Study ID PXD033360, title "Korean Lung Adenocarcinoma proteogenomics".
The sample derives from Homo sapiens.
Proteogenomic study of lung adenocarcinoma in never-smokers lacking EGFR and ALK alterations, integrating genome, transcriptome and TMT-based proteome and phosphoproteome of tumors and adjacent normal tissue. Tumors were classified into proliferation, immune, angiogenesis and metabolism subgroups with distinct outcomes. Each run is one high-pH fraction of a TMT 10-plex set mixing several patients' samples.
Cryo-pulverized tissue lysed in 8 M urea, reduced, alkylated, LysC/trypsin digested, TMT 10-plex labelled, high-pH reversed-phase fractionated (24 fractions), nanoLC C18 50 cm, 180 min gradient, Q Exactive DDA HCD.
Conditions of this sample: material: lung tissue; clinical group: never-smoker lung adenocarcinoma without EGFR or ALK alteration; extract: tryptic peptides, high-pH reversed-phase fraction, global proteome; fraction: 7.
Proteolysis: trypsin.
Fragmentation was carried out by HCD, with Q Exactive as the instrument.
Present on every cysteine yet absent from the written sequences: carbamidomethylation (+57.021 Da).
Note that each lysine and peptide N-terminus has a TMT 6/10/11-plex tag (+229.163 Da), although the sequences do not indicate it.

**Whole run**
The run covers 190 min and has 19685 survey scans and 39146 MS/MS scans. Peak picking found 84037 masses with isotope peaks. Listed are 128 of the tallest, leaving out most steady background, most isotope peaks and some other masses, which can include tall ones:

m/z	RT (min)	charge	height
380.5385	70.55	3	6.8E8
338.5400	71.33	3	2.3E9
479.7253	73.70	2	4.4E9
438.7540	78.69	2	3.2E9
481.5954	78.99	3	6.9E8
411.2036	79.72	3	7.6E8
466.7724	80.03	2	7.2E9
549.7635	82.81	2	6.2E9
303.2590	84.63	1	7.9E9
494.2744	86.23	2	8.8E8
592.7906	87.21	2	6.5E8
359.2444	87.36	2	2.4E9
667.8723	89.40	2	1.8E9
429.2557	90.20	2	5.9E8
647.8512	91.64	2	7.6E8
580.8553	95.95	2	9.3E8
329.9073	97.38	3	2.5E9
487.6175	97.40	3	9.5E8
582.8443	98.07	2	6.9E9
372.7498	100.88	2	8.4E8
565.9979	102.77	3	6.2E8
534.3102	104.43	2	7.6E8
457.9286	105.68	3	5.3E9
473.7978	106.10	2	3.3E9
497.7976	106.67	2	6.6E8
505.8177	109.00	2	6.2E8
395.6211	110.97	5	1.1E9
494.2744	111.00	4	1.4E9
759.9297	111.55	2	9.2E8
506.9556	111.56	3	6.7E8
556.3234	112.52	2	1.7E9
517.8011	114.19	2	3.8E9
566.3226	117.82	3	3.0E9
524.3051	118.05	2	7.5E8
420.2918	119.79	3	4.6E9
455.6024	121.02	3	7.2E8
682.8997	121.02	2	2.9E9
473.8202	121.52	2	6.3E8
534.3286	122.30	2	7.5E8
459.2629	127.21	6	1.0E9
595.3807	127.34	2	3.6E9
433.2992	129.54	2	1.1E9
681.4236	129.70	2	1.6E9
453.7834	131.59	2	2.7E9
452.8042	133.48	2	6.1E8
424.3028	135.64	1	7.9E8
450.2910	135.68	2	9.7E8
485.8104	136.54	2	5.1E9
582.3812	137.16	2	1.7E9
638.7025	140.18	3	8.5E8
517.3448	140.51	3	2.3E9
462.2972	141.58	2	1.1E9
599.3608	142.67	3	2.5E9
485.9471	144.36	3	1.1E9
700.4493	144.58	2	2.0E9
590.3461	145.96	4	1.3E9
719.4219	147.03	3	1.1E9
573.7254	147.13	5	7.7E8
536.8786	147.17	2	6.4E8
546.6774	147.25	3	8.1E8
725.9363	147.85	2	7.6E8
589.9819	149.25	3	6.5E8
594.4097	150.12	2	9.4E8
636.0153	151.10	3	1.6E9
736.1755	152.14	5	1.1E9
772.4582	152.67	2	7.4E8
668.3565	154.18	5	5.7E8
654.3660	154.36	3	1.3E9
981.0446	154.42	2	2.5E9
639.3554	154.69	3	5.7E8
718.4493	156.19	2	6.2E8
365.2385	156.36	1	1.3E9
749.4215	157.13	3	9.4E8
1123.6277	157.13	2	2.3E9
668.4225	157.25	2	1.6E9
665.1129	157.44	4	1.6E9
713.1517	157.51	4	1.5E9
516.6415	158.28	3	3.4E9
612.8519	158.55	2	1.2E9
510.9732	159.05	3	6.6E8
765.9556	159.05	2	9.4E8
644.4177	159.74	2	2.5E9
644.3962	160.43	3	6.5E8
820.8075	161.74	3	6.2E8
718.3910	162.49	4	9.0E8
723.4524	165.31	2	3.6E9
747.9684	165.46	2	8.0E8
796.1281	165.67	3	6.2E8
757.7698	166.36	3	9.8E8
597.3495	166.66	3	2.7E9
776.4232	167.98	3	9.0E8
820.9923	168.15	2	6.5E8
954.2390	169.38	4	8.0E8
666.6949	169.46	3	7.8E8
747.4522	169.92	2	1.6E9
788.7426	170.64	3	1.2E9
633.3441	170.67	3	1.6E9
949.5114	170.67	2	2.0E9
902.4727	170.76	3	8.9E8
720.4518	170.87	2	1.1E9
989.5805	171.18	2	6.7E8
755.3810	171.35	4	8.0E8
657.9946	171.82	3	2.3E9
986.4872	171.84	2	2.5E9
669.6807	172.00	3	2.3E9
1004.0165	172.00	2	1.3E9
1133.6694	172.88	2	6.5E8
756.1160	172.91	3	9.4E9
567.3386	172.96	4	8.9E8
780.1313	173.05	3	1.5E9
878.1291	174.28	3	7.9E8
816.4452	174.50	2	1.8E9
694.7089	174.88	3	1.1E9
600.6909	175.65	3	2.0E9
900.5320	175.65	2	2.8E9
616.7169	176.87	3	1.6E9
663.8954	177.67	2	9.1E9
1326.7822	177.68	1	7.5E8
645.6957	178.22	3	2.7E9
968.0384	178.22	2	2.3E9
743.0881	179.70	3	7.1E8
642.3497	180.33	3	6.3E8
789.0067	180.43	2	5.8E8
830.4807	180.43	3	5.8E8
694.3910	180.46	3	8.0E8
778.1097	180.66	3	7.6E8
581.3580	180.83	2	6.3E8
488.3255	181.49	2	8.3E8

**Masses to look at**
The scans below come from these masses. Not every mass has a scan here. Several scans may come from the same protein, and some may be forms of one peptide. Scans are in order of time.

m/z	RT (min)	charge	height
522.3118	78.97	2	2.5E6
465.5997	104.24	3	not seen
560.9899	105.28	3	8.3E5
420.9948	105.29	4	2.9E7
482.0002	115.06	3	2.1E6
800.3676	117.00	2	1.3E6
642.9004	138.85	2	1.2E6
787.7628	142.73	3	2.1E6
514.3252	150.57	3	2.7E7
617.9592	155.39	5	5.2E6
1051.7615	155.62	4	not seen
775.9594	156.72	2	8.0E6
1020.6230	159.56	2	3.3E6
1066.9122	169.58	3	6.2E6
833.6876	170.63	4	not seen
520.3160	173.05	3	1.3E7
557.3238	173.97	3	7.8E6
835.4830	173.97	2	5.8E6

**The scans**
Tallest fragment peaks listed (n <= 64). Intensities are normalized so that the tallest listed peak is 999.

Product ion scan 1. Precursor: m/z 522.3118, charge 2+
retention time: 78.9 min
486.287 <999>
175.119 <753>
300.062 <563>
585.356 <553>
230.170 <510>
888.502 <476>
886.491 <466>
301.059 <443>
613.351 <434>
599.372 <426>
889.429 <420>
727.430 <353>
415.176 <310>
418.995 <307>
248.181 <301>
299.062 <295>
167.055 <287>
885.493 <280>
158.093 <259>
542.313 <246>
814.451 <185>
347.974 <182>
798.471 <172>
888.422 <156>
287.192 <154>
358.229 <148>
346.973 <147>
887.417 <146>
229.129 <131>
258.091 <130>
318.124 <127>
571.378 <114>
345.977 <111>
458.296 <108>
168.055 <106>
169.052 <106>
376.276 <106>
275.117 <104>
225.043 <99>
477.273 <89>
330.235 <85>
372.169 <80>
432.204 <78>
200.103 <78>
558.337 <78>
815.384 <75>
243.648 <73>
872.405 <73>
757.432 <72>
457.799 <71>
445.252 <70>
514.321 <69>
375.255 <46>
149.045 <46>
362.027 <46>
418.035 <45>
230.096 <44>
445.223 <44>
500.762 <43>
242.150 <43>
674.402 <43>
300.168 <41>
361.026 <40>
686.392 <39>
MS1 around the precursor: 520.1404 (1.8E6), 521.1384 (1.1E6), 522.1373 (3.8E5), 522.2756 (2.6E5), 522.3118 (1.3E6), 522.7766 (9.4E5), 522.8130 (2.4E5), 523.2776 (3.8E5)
Marked peaks: y1-NH3 at 158.093; y1 at 175.119; y2-NH3 at 229.129; whole tag at 230.170; b1 at 287.192; y3-NH3 at 300.168; a2 at 330.235; b2 at 358.229; y4 at 445.252; a3 at 458.296; b3 at 486.287; y5 at 558.337; a4 at 571.378; b4 at 599.372; y6 at 686.392; b5 at 727.430; y7 at 757.432; b6 at 798.471
Suggested sequence: GAQIQAAR
Match probability: 0.99
Next best: none close
Protein: BRCA1-A complex subunit Abraxas 1 (ABRAXAS1, Q6UWZ7)

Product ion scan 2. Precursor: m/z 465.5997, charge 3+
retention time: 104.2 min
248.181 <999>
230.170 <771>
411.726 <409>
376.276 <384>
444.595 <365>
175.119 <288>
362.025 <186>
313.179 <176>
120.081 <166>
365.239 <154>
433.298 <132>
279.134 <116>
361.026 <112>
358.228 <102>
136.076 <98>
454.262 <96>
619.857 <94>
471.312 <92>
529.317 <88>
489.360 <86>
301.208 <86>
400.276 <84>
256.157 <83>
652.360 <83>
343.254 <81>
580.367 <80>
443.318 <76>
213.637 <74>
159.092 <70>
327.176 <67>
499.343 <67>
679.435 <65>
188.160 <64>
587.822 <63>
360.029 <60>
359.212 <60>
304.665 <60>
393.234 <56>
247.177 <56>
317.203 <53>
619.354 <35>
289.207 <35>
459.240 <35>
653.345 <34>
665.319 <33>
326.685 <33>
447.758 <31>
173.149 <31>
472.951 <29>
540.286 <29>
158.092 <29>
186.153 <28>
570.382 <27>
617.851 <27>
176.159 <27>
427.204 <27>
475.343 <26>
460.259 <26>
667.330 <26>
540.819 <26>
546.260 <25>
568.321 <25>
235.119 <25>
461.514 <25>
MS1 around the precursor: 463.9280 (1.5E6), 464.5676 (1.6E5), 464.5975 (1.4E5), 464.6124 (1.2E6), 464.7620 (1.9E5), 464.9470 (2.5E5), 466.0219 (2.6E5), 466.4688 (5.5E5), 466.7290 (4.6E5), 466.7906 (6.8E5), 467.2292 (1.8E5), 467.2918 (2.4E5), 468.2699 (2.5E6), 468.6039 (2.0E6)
Marked peaks: -
Suggested sequence: unknown

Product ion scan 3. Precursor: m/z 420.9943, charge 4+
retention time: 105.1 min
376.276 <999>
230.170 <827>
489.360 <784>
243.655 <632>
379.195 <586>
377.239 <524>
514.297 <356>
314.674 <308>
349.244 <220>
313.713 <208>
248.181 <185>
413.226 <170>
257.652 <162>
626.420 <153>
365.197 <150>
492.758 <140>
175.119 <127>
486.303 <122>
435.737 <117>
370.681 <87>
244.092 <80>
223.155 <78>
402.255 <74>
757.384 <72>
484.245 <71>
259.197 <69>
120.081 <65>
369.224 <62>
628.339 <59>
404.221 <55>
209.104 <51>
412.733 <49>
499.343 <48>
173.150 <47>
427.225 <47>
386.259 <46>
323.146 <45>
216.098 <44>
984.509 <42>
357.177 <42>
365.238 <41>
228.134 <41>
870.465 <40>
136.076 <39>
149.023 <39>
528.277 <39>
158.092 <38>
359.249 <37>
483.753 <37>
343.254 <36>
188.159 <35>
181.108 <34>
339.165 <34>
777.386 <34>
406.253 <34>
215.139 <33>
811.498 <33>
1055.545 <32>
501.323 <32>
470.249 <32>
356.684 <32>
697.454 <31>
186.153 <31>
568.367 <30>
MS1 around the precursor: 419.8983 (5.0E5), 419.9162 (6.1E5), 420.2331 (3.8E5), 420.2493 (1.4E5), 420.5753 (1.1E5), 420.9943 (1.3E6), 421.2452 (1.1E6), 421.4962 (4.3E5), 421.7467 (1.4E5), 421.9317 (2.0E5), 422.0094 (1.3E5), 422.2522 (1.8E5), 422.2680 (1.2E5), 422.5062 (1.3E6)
Marked peaks: immonium F at 120.081; int AH-CO at 181.108; int AH at 209.104; int NE-CO at 216.098; int LN at 228.134; whole tag at 230.170; int NE at 244.092; b2++ at 257.652; y3++ at 313.713; b3++ at 314.674; int NAH at 323.146; int NEL-H2O at 339.165; a1 at 349.244; int NEL at 357.177; y1-NH3 at 359.249; b4-NH3++ at 370.681; y1 at 376.276; b1 at 377.239; b4++ at 379.195; y5++ at 406.253; b5-NH3++ at 427.225; b5++ at 435.737; b6-H2O++ at 483.753; b6-NH3++ at 484.245; a2 at 486.303; y2 at 489.360; b6++ at 492.758; b2 at 514.297; b7++ at 528.277; y3 at 626.420; b3 at 628.339; y4 at 697.454; b4 at 757.384; y5 at 811.498; b5 at 870.465; b6 at 984.509; b7 at 1055.545
Suggested sequence: FHNELNAHIK
Match probability: 0.99
Next best: none close
Protein: Nucleoprotein TPR (TPR, P12270)

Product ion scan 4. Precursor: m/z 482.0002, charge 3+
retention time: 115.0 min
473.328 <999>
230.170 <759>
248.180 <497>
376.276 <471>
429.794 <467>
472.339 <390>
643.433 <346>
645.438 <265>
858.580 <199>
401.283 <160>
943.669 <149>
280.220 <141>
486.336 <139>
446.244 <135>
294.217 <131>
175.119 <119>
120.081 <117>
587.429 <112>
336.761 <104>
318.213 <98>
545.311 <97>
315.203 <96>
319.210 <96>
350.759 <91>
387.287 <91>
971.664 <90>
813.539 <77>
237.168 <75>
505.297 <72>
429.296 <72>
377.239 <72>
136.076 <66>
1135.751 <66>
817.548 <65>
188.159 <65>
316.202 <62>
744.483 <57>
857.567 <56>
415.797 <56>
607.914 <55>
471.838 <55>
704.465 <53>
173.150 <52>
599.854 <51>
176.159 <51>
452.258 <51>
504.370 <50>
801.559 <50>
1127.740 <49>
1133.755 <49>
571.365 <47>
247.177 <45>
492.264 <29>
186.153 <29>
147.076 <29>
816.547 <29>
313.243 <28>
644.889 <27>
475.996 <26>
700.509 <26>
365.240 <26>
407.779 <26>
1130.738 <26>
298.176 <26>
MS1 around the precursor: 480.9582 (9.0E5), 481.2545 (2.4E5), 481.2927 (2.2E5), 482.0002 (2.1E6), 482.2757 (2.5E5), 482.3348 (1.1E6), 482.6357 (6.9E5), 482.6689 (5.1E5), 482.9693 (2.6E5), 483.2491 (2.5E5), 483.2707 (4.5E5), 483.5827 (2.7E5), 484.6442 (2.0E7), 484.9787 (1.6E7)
Marked peaks: whole tag at 230.170; y2++ at 237.168; b1++ at 294.217; b2++ at 350.759; y1 at 376.276; b3++ at 401.283; b4++ at 429.794; y2 at 473.328; p-H2O+++ at 475.996; b5++ at 486.336; b1 at 587.429; y4 at 643.433; b2 at 700.509; y5 at 744.483; b3 at 801.559; y6 at 857.567; b4 at 858.580; a5 at 943.669; b5 at 971.664
Suggested sequence: KLTGIPK
Match probability: 0.98
Next best: none close
Protein: Biglycan (BGN, P21810)

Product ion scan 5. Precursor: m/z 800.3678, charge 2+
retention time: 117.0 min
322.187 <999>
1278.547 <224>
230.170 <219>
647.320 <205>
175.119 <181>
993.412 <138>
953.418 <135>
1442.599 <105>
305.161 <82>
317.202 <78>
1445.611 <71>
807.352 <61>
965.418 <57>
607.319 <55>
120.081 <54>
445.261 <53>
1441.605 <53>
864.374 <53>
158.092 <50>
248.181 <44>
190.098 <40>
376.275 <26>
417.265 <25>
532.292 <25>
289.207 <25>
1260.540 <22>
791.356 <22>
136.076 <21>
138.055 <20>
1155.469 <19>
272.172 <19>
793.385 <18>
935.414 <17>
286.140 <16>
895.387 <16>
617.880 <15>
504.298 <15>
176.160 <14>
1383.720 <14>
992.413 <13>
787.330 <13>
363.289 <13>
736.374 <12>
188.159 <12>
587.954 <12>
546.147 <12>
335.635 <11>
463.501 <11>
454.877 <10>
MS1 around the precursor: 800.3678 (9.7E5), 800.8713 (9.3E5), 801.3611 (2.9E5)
Marked peaks: immonium F at 120.081; y1-NH3 at 158.092; y1 at 175.119; whole tag at 230.170; int LGD at 286.140; a1 at 289.207; y2-NH3 at 305.161; b1 at 317.202; y2 at 322.187; a2 at 417.265; b2 at 445.261; a3 at 504.298; b3 at 532.292; y5 at 607.319; b4 at 647.320; p-H2O++ at 791.356; y7 at 793.385; b5 at 807.352; b6 at 864.374; y8 at 953.418; a7 at 965.418; b7 at 993.412; y10 at 1155.469; b10-H2O at 1260.540; b10 at 1278.547
Suggested sequence: SQSDCGELGDFR
Match probability: 0.99
Next best: none close
Protein: CapZ-interacting protein (RCSD1, Q6JBY9)

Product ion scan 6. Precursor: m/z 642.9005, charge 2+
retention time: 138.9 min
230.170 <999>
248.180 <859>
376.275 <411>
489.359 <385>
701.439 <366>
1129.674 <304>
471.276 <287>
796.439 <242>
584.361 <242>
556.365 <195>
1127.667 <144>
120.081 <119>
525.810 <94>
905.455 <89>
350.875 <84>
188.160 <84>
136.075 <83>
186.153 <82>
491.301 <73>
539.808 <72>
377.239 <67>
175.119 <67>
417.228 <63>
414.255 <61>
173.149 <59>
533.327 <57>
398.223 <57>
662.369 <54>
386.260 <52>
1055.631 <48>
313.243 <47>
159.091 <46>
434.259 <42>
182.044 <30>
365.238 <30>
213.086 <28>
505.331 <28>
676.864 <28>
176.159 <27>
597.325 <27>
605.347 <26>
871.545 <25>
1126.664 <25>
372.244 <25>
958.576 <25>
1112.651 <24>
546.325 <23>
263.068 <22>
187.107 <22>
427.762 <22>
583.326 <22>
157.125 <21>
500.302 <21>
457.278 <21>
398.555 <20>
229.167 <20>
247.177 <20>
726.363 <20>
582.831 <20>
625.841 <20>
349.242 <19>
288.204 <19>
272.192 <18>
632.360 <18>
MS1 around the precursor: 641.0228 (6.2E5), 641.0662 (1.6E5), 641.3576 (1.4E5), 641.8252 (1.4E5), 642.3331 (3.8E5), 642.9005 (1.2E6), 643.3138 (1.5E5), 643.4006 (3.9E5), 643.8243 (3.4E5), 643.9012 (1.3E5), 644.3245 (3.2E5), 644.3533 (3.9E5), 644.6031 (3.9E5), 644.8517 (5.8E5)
Marked peaks: whole tag at 230.170; y1 at 376.275; a2 at 386.260; b2 at 414.255; y6-NH3++ at 427.762; b3 at 471.276; y2 at 489.359; a4 at 556.365; b4 at 584.361; y4 at 701.439; b6 at 796.439; y6 at 871.545; y7 at 958.576
Suggested sequence: PSGLPDLK
Match probability: 0.99
Next best: none close
Protein: Biglycan (BGN, P21810)

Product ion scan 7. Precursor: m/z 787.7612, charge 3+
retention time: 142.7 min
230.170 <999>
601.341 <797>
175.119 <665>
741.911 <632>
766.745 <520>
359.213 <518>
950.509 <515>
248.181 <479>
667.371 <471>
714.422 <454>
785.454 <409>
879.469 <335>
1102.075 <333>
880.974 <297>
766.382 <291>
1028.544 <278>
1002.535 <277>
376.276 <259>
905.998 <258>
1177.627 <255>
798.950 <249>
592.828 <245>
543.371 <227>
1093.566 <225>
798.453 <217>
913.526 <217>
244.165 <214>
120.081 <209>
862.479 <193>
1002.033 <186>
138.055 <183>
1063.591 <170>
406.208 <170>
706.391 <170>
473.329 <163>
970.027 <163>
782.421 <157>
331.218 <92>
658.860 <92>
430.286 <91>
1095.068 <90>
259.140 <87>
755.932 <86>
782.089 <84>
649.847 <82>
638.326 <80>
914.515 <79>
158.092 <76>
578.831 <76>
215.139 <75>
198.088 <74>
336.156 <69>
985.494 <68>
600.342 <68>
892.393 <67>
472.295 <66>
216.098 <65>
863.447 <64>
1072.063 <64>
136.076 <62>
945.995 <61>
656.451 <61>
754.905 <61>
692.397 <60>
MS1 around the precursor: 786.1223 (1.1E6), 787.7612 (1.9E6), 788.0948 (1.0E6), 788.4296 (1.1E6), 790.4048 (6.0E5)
Marked peaks: immonium F at 120.081; y1-NH3 at 158.092; y1 at 175.119; int QS-H2O at 198.088; int QS at 216.098; whole tag at 230.170; y2-NH3 at 259.140; a1 at 331.218; b1 at 359.213; y3-NH3 at 406.208; b2 at 472.295; b8++ at 592.828; b3 at 601.341; y5 at 638.326; b9++ at 649.847; y11-NH3++ at 658.860; y11++ at 667.371; b10++ at 706.391; b4 at 714.422; b11++ at 741.911; y6 at 766.382; p-NH3+++ at 782.089; p-NH3+++ isotope at 782.421; b5 at 785.454; b12++ at 798.453; b12++ isotope at 798.950; b13++ at 862.479; y7 at 879.469; y15++ at 880.974; b14++ at 905.998; b6 at 913.526; y8 at 950.509; b15++ at 970.027; y17++ at 1002.033; y17++ isotope at 1002.535; b7 at 1028.544; y9 at 1063.591; y10 at 1177.627
Suggested sequence: ELEIAQDRNIAIQSQFTR
Match probability: 0.99
Next best: none close
Protein: Nucleoprotein TPR (TPR, P12270)

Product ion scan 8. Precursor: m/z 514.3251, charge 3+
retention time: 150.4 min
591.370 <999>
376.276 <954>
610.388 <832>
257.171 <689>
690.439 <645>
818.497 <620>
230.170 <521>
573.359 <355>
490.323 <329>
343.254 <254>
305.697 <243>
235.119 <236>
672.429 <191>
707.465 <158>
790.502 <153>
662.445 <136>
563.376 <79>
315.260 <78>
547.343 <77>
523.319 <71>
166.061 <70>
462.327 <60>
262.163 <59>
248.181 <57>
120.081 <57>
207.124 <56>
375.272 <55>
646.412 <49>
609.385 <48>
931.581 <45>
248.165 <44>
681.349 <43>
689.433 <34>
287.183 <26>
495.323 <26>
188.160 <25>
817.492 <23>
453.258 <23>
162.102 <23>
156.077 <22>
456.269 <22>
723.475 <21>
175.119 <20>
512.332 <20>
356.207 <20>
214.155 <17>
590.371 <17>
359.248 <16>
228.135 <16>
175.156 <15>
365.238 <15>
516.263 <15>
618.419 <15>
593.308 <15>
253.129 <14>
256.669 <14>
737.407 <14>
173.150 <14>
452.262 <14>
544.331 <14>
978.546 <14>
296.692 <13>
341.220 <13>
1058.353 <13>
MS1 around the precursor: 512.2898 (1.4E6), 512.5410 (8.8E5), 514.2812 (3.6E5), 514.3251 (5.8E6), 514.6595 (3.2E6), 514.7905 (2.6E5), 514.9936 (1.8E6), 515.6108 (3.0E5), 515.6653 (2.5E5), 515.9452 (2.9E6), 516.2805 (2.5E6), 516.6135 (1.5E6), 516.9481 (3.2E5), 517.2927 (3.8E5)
Marked peaks: immonium F at 120.081; int PH-CO at 207.124; int VQ at 228.135; whole tag at 230.170; int PH at 235.119; y2++ at 257.171; y3++ at 305.697; a1 at 315.260; int VQI at 341.220; b1 at 343.254; y1-NH3 at 359.248; y1 at 376.276; a2 at 462.327; b2 at 490.323; y2-H2O at 495.323; a3 at 563.376; b3-H2O at 573.359; b3 at 591.370; y3 at 610.388; a4 at 662.445; b4-H2O at 672.429; b4 at 690.439; y4 at 723.475; a5 at 790.502; b5 at 818.497; b6 at 931.581
Suggested sequence: LFTVQIPHK
Match probability: 0.99
Next best: none close
Protein: Guanine nucleotide-exchange factor SEC12 (PREB, Q9HCU5)

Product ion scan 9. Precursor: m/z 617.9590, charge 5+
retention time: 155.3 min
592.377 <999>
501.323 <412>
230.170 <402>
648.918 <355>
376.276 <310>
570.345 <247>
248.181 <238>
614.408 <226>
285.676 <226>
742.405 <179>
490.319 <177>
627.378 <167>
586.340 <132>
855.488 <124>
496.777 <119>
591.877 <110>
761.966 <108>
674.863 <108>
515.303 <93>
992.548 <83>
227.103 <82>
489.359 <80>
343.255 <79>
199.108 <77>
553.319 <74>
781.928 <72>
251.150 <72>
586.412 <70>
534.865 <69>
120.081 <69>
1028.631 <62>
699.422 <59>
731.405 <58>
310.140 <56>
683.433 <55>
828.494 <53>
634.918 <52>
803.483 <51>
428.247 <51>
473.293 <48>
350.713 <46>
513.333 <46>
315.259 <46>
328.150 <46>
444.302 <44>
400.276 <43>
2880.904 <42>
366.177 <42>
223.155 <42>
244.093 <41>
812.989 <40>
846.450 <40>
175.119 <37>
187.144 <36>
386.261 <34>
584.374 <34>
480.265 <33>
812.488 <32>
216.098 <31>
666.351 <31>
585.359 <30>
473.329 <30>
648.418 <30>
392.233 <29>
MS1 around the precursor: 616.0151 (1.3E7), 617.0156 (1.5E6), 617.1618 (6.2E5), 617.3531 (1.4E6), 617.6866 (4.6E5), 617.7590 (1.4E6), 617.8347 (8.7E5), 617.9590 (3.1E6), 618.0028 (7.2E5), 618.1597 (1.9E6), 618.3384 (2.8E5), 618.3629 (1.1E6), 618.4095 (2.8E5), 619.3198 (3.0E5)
Marked peaks: int PE-CO at 199.108; int NE-CO at 216.098; int LH-CO at 223.155; int PE at 227.103; whole tag at 230.170; int NE at 244.093; int LH at 251.150; int PET-H2O at 310.140; a1 at 315.259; int PET at 328.150; b1 at 343.255; int HLD at 366.177; y1 at 376.276; y5++ at 428.247; b2 at 444.302; y2-NH3 at 473.293; a3 at 473.329; y2 at 490.319; y6++ at 496.777; b3 at 501.323; b6++ at 534.865; y7++ at 553.319; int PKD at 570.345; a4 at 586.412; b7++ at 592.377; b4 at 614.408; y3 at 627.378; b8++ at 648.918; y9-NH3++ at 666.351; y9++ at 674.863; int IPKD at 683.433; y10++ at 731.405; y4 at 742.405; b10++ at 761.966; y11++ at 781.928; b11-H2O++ at 803.483; b11++ at 812.488; b11++ isotope at 812.989; y12++ at 846.450; y5 at 855.488; y6 at 992.548
Suggested sequence: LTGIPKDLPETLNELHLDHNK picked at isotope +1
Match probability: 0.99
Next best: none close
Protein: Biglycan (BGN, P21810)

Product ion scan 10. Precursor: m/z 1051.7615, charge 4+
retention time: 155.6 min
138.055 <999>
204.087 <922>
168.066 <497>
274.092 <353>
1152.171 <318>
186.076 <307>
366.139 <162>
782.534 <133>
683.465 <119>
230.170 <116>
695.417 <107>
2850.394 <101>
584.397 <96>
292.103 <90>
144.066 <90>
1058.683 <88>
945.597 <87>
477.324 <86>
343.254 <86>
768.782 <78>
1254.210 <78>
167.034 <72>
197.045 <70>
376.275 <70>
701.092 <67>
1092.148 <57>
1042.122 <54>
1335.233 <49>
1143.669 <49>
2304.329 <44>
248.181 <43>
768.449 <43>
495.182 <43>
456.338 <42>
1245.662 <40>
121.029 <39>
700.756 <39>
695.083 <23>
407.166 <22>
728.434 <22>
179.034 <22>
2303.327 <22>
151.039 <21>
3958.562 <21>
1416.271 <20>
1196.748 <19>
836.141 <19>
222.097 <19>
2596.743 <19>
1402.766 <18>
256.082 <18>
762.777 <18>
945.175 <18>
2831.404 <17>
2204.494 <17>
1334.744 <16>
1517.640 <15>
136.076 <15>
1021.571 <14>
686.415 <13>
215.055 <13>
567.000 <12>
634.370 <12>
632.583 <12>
Marked peaks: immonium Y at 136.076; ox HexNAc fragment at 138.055; ox HexNAc fragment at 144.066; ox HexNAc-2H2O at 168.066; ox HexNAc-H2O at 186.076; ox HexNAc at 204.087; whole tag at 230.170; b1 at 343.254; ox HexHexNAc at 366.139; y1 at 376.275; b2 at 456.338; y2 at 477.324; b3 at 584.397; b4 at 683.465; Y0+++ at 700.756; Y0+++ isotope at 701.092; Y1+++ at 768.449; Y1+++ isotope at 768.782; b5 at 782.534; Y2+++ at 836.141; b6 at 945.597; b7 at 1058.683; Y1++ at 1152.171; Y3++ at 1334.744; Y1 at 2303.327; Y1 isotope at 2304.329
Suggested sequence: LLQVVYLHSNNITK plus an N-glycan near 2102 Da; its composition is open, taking the precursor as the M+2 isotope peak
Match probability: 0.90
Next best: none close
Protein: Biglycan (BGN, P21810)

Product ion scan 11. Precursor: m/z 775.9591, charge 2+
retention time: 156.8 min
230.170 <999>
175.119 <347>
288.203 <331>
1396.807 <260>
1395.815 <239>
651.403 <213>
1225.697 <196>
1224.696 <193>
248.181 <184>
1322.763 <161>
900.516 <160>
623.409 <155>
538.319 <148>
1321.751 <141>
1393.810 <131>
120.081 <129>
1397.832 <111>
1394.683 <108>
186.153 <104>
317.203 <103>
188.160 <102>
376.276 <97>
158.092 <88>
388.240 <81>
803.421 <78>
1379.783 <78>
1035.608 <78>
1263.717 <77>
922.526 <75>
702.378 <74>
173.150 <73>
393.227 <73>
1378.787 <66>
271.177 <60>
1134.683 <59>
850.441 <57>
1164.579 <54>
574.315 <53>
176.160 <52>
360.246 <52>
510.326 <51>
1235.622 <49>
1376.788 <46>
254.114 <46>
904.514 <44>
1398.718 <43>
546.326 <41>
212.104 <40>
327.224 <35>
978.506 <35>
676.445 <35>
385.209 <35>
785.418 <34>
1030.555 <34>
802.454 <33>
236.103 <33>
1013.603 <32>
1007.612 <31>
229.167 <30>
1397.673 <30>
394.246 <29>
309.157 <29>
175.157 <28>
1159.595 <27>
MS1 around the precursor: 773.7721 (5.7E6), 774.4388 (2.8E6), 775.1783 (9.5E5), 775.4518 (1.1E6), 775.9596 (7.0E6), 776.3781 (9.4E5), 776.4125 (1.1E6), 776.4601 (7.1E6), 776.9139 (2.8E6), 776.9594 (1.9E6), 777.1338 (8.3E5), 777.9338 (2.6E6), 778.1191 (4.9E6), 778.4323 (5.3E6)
Marked peaks: y1-NH3 at 158.092; y1 at 175.119; whole tag at 230.170; y2-NH3 at 271.177; y2 at 288.203; b1 at 327.224; int LPSS at 385.209; y7-H2O++ at 393.227; a3 at 510.326; b3 at 538.319; a4 at 623.409; b4 at 651.403; y8 at 900.516; b7-H2O at 904.514; b7 at 922.526; a8 at 1007.612; y9 at 1013.603; b8 at 1035.608; b9 at 1134.683; y11 at 1224.696; y11 isotope at 1225.697; b10 at 1263.717; b11 at 1376.788
Suggested sequence: PPNLPSSLVELR
Match probability: 0.99
Next best: none close
Protein: Biglycan (BGN, P21810)

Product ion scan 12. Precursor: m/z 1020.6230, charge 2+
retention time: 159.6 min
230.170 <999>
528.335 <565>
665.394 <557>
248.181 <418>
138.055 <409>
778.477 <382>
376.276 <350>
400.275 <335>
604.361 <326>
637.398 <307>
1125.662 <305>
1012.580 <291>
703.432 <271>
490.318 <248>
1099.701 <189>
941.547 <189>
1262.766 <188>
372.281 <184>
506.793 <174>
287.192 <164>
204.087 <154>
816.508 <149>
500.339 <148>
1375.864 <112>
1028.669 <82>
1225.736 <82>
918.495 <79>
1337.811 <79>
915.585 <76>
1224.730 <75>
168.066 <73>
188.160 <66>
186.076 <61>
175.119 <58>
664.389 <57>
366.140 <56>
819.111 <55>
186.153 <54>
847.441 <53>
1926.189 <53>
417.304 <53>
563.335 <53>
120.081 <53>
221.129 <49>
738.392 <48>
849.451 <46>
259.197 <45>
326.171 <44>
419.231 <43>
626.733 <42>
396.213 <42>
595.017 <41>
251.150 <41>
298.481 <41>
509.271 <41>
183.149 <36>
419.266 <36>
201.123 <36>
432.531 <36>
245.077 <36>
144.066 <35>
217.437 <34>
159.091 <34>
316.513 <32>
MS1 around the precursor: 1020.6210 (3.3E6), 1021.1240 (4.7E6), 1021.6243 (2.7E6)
Marked peaks: whole tag at 230.170; int HL at 251.150; a1 at 259.197; b1 at 287.192; a2 at 372.281; y1 at 376.276; b2 at 400.275; y2 at 490.318; a3 at 500.339; b7++ at 506.793; b3 at 528.335; b8++ at 563.335; y3 at 604.361; a4 at 637.398; b4 at 665.394; y4 at 703.432; b5 at 778.477; y5 at 816.508; y6 at 915.585; b6 at 941.547; b7 at 1012.580; y7 at 1028.669; y8 at 1099.701; b8 at 1125.662; b9 at 1224.730; b9 isotope at 1225.736; y9 at 1262.766; b10 at 1337.811
Suggested sequence: GLQHLYALVLVNNK
Match probability: 0.99
Next best: none close
Protein: Biglycan (BGN, P21810)

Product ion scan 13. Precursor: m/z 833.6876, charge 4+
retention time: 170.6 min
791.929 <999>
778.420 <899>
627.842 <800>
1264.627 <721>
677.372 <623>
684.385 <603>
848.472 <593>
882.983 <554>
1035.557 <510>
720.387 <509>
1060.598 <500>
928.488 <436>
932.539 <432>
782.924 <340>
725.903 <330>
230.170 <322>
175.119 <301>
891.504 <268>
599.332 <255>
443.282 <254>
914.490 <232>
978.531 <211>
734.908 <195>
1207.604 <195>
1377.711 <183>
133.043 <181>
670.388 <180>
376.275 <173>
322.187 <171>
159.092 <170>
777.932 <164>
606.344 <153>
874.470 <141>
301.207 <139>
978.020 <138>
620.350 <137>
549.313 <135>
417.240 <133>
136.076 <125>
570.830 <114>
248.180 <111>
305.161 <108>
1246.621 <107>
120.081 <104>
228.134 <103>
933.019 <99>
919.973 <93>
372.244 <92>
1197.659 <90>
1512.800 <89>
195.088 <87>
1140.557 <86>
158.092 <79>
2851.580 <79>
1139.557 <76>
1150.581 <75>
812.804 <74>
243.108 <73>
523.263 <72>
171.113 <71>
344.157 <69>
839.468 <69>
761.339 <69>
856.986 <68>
Marked peaks: immonium F at 120.081; immonium C(cam) at 133.043; immonium Y at 136.076; y1-NH3 at 158.092; int GI at 171.113; y1 at 175.119; int HG at 195.088; int NL at 228.134; whole tag at 230.170; int GAN at 243.108; b1 at 301.207; y2-NH3 at 305.161; y2 at 322.187; int TGAN at 344.157; b2 at 372.244; b3 at 443.282; y4 at 549.313; b9++ at 599.332; b4 at 606.344; y5 at 620.350; b10++ at 627.842; y6 at 677.372; b11++ at 684.385; b5 at 720.387; b12-H2O++ at 725.903; b12++ at 734.908; y7 at 778.420; b13-H2O++ at 782.924; b13++ at 791.929; b14-H2O++ at 839.468; b14++ at 848.472; y8-NH3 at 874.470; y8 at 891.504; b15-NH3++ at 919.973; b15++ at 928.488; b7 at 932.539; b16++ at 978.020; y9 at 978.531; y10 at 1035.557; b8 at 1060.598; y11 at 1150.581; b9 at 1197.659; y12 at 1207.604; y13-H2O at 1246.621; y13 at 1264.627; y14 at 1377.711
Suggested sequence: AAAYNLVQHGITNLCVIGGDGSLTGANIFR
Match probability: 0.99
Next best: none close
Protein: ATP-dependent 6-phosphofructokinase, liver type (PFKL, P17858)

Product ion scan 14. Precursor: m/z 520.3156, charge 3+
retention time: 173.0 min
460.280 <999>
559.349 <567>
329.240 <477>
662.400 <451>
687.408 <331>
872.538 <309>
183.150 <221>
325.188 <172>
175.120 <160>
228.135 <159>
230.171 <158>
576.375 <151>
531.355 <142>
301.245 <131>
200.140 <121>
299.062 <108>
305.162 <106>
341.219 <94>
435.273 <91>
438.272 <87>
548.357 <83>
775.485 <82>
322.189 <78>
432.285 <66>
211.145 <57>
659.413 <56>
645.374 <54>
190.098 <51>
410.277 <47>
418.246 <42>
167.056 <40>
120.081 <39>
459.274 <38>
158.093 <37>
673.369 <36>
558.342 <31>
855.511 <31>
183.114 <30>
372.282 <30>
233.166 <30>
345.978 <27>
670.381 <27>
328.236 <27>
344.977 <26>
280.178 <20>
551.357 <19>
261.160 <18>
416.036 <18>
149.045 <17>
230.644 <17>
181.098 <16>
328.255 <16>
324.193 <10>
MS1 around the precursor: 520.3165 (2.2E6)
Marked peaks: immonium F at 120.081; y1-NH3 at 158.093; y1 at 175.120; int PI-CO at 183.150; int VQ-CO at 200.140; int PI at 211.145; int VQ at 228.135; whole tag at 230.171; int IF-CO at 233.166; int IF at 261.160; a1 at 301.245; y2-NH3 at 305.162; y2 at 322.189; int VQP at 325.188; b1 at 329.240; int INL at 341.219; y3-NH3 at 418.246; a2 at 432.285; y3 at 435.273; int VQPI at 438.272; b2 at 460.280; a3 at 531.355; y4 at 548.357; int PINLI at 551.357; b3 at 559.349; y5-NH3 at 645.374; a4 at 659.413; y5 at 662.400; b4-NH3 at 670.381; b4 at 687.408; y6 at 775.485; y7-NH3 at 855.511; y7 at 872.538
Suggested sequence: VMVQPINLIFR
Match probability: 0.99
Next best: none close
Protein: Small nuclear ribonucleoprotein E (SNRPE, P62304)

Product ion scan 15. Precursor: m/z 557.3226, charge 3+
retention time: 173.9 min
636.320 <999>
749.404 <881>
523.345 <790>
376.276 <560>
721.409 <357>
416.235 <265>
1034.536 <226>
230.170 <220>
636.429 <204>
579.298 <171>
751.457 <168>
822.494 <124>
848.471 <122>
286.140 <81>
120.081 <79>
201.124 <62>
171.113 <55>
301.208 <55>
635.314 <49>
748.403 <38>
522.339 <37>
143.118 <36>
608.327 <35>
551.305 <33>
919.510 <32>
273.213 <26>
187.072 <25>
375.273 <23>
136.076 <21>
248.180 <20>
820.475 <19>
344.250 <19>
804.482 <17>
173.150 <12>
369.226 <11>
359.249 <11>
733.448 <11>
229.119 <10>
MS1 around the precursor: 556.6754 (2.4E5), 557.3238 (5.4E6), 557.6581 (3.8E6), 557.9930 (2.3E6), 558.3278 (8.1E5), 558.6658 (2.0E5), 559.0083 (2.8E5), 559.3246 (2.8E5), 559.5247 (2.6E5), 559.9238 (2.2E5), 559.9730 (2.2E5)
Marked peaks: immonium F at 120.081; immonium Y at 136.076; int GI-CO at 143.118; int GI at 171.113; int AD at 187.072; int DL-CO at 201.124; int DL at 229.119; whole tag at 230.170; a1 at 273.213; int VAD at 286.140; b1 at 301.208; y1-NH3 at 359.249; y1 at 376.276; b2 at 416.235; y2 at 523.345; a3 at 551.305; b3 at 579.298; a4 at 608.327; b4 at 636.320; y3 at 636.429; a5 at 721.409; y4-H2O at 733.448; b5 at 749.404; y4 at 751.457; y5-H2O at 804.482; a6 at 820.475; y5 at 822.494; b6 at 848.471; b7 at 919.510; b8 at 1034.536
Suggested sequence: ADYGIVADLFK
Match probability: 0.99
Next best: none close
Protein: Electron transfer flavoprotein subunit alpha, mitochondrial (ETFA, P13804)

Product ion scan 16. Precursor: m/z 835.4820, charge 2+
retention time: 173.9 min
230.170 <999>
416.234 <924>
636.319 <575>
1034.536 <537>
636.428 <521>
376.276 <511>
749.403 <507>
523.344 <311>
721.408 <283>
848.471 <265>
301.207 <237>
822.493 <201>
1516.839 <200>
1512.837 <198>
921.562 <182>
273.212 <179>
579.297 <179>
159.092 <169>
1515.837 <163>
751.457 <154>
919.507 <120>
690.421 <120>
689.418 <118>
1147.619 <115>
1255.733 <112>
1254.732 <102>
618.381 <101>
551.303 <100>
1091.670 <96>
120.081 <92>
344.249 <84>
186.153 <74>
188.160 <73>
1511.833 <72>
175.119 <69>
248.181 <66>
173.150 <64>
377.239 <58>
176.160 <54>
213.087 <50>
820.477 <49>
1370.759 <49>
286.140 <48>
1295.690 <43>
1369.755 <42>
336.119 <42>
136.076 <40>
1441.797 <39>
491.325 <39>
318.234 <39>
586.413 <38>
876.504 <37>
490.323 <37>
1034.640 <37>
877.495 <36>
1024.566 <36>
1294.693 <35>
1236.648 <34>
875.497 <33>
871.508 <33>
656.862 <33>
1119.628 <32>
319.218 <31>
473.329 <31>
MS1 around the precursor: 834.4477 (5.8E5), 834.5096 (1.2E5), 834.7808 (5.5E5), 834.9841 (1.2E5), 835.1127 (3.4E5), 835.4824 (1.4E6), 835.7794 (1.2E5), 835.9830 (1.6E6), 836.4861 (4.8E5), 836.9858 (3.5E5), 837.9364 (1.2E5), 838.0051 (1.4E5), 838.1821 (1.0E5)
The same neutral mass as scan 15, in a different charge state and at about the same time. Recurring here: scan 15's b6, b7, b8, y1, y2, y3, y4 and y5.
Marked peaks: immonium F at 120.081; immonium Y at 136.076; whole tag at 230.170; a1 at 273.212; int VAD at 286.140; b1 at 301.207; int DYG at 336.119; y1 at 376.276; b2 at 416.234; y2 at 523.344; a3 at 551.303; b3 at 579.297; b4 at 636.319; y3 at 636.428; a5 at 721.408; b5 at 749.403; y4 at 751.457; a6 at 820.477; y5 at 822.493; b6 at 848.471; b7 at 919.507; y6 at 921.562; b8 at 1034.536; y7 at 1034.640; y8 at 1091.670; a9 at 1119.628; b9 at 1147.619; y9 at 1254.732; y9 isotope at 1255.733; b10 at 1294.693; b10 isotope at 1295.690; y10 at 1369.755; y10 isotope at 1370.759
Suggested sequence: ADYGIVADLFK
Match probability: 0.99
Next best: none close
Protein: Electron transfer flavoprotein subunit alpha, mitochondrial (ETFA, P13804)

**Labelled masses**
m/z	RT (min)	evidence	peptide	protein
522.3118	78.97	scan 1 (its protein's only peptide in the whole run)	GAQIQAAR	ABRAXAS1 (rests on one peptide)
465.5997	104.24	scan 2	unknown	-
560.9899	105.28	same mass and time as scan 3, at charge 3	FHNELNAHIK	TPR
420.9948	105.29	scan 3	FHNELNAHIK	TPR
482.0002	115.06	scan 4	KLTGIPK	BGN
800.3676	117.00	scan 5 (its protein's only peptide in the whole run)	SQSDCGELGDFR	RCSD1 (rests on one peptide)
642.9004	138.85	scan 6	PSGLPDLK	BGN
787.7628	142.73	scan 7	ELEIAQDRNIAIQSQFTR	TPR
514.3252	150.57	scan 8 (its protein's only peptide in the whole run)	LFTVQIPHK	PREB (rests on one peptide)
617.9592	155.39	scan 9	LTGIPKDLPETLNELHLDHNK picked at isotope +1	BGN
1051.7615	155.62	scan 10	LLQVVYLHSNNITK, glycosylated (about 2102 Da of glycan, composition uncertain), taking the precursor as the M+2 isotope peak	BGN
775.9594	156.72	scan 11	PPNLPSSLVELR	BGN
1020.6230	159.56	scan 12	GLQHLYALVLVNNK	BGN
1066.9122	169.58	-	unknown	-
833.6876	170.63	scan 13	AAAYNLVQHGITNLCVIGGDGSLTGANIFR	PFKL
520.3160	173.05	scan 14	VMVQPINLIFR	SNRPE
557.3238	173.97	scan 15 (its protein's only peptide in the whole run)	ADYGIVADLFK	ETFA (rests on one peptide)
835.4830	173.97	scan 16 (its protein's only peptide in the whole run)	ADYGIVADLFK	ETFA (rests on one peptide)

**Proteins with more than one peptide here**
- Scans 3 and 7: 2 peptides of Nucleoprotein TPR (TPR, P12270). These scans cover residues 98-115 and 275-284 of its 2363 residues.
- Scans 4, 6, 9, 10, 11 and 12: 6 peptides of Biglycan (BGN, P21810). These scans cover residues 112-125, 154-165, 219-240 and 293-314 of its 368 residues.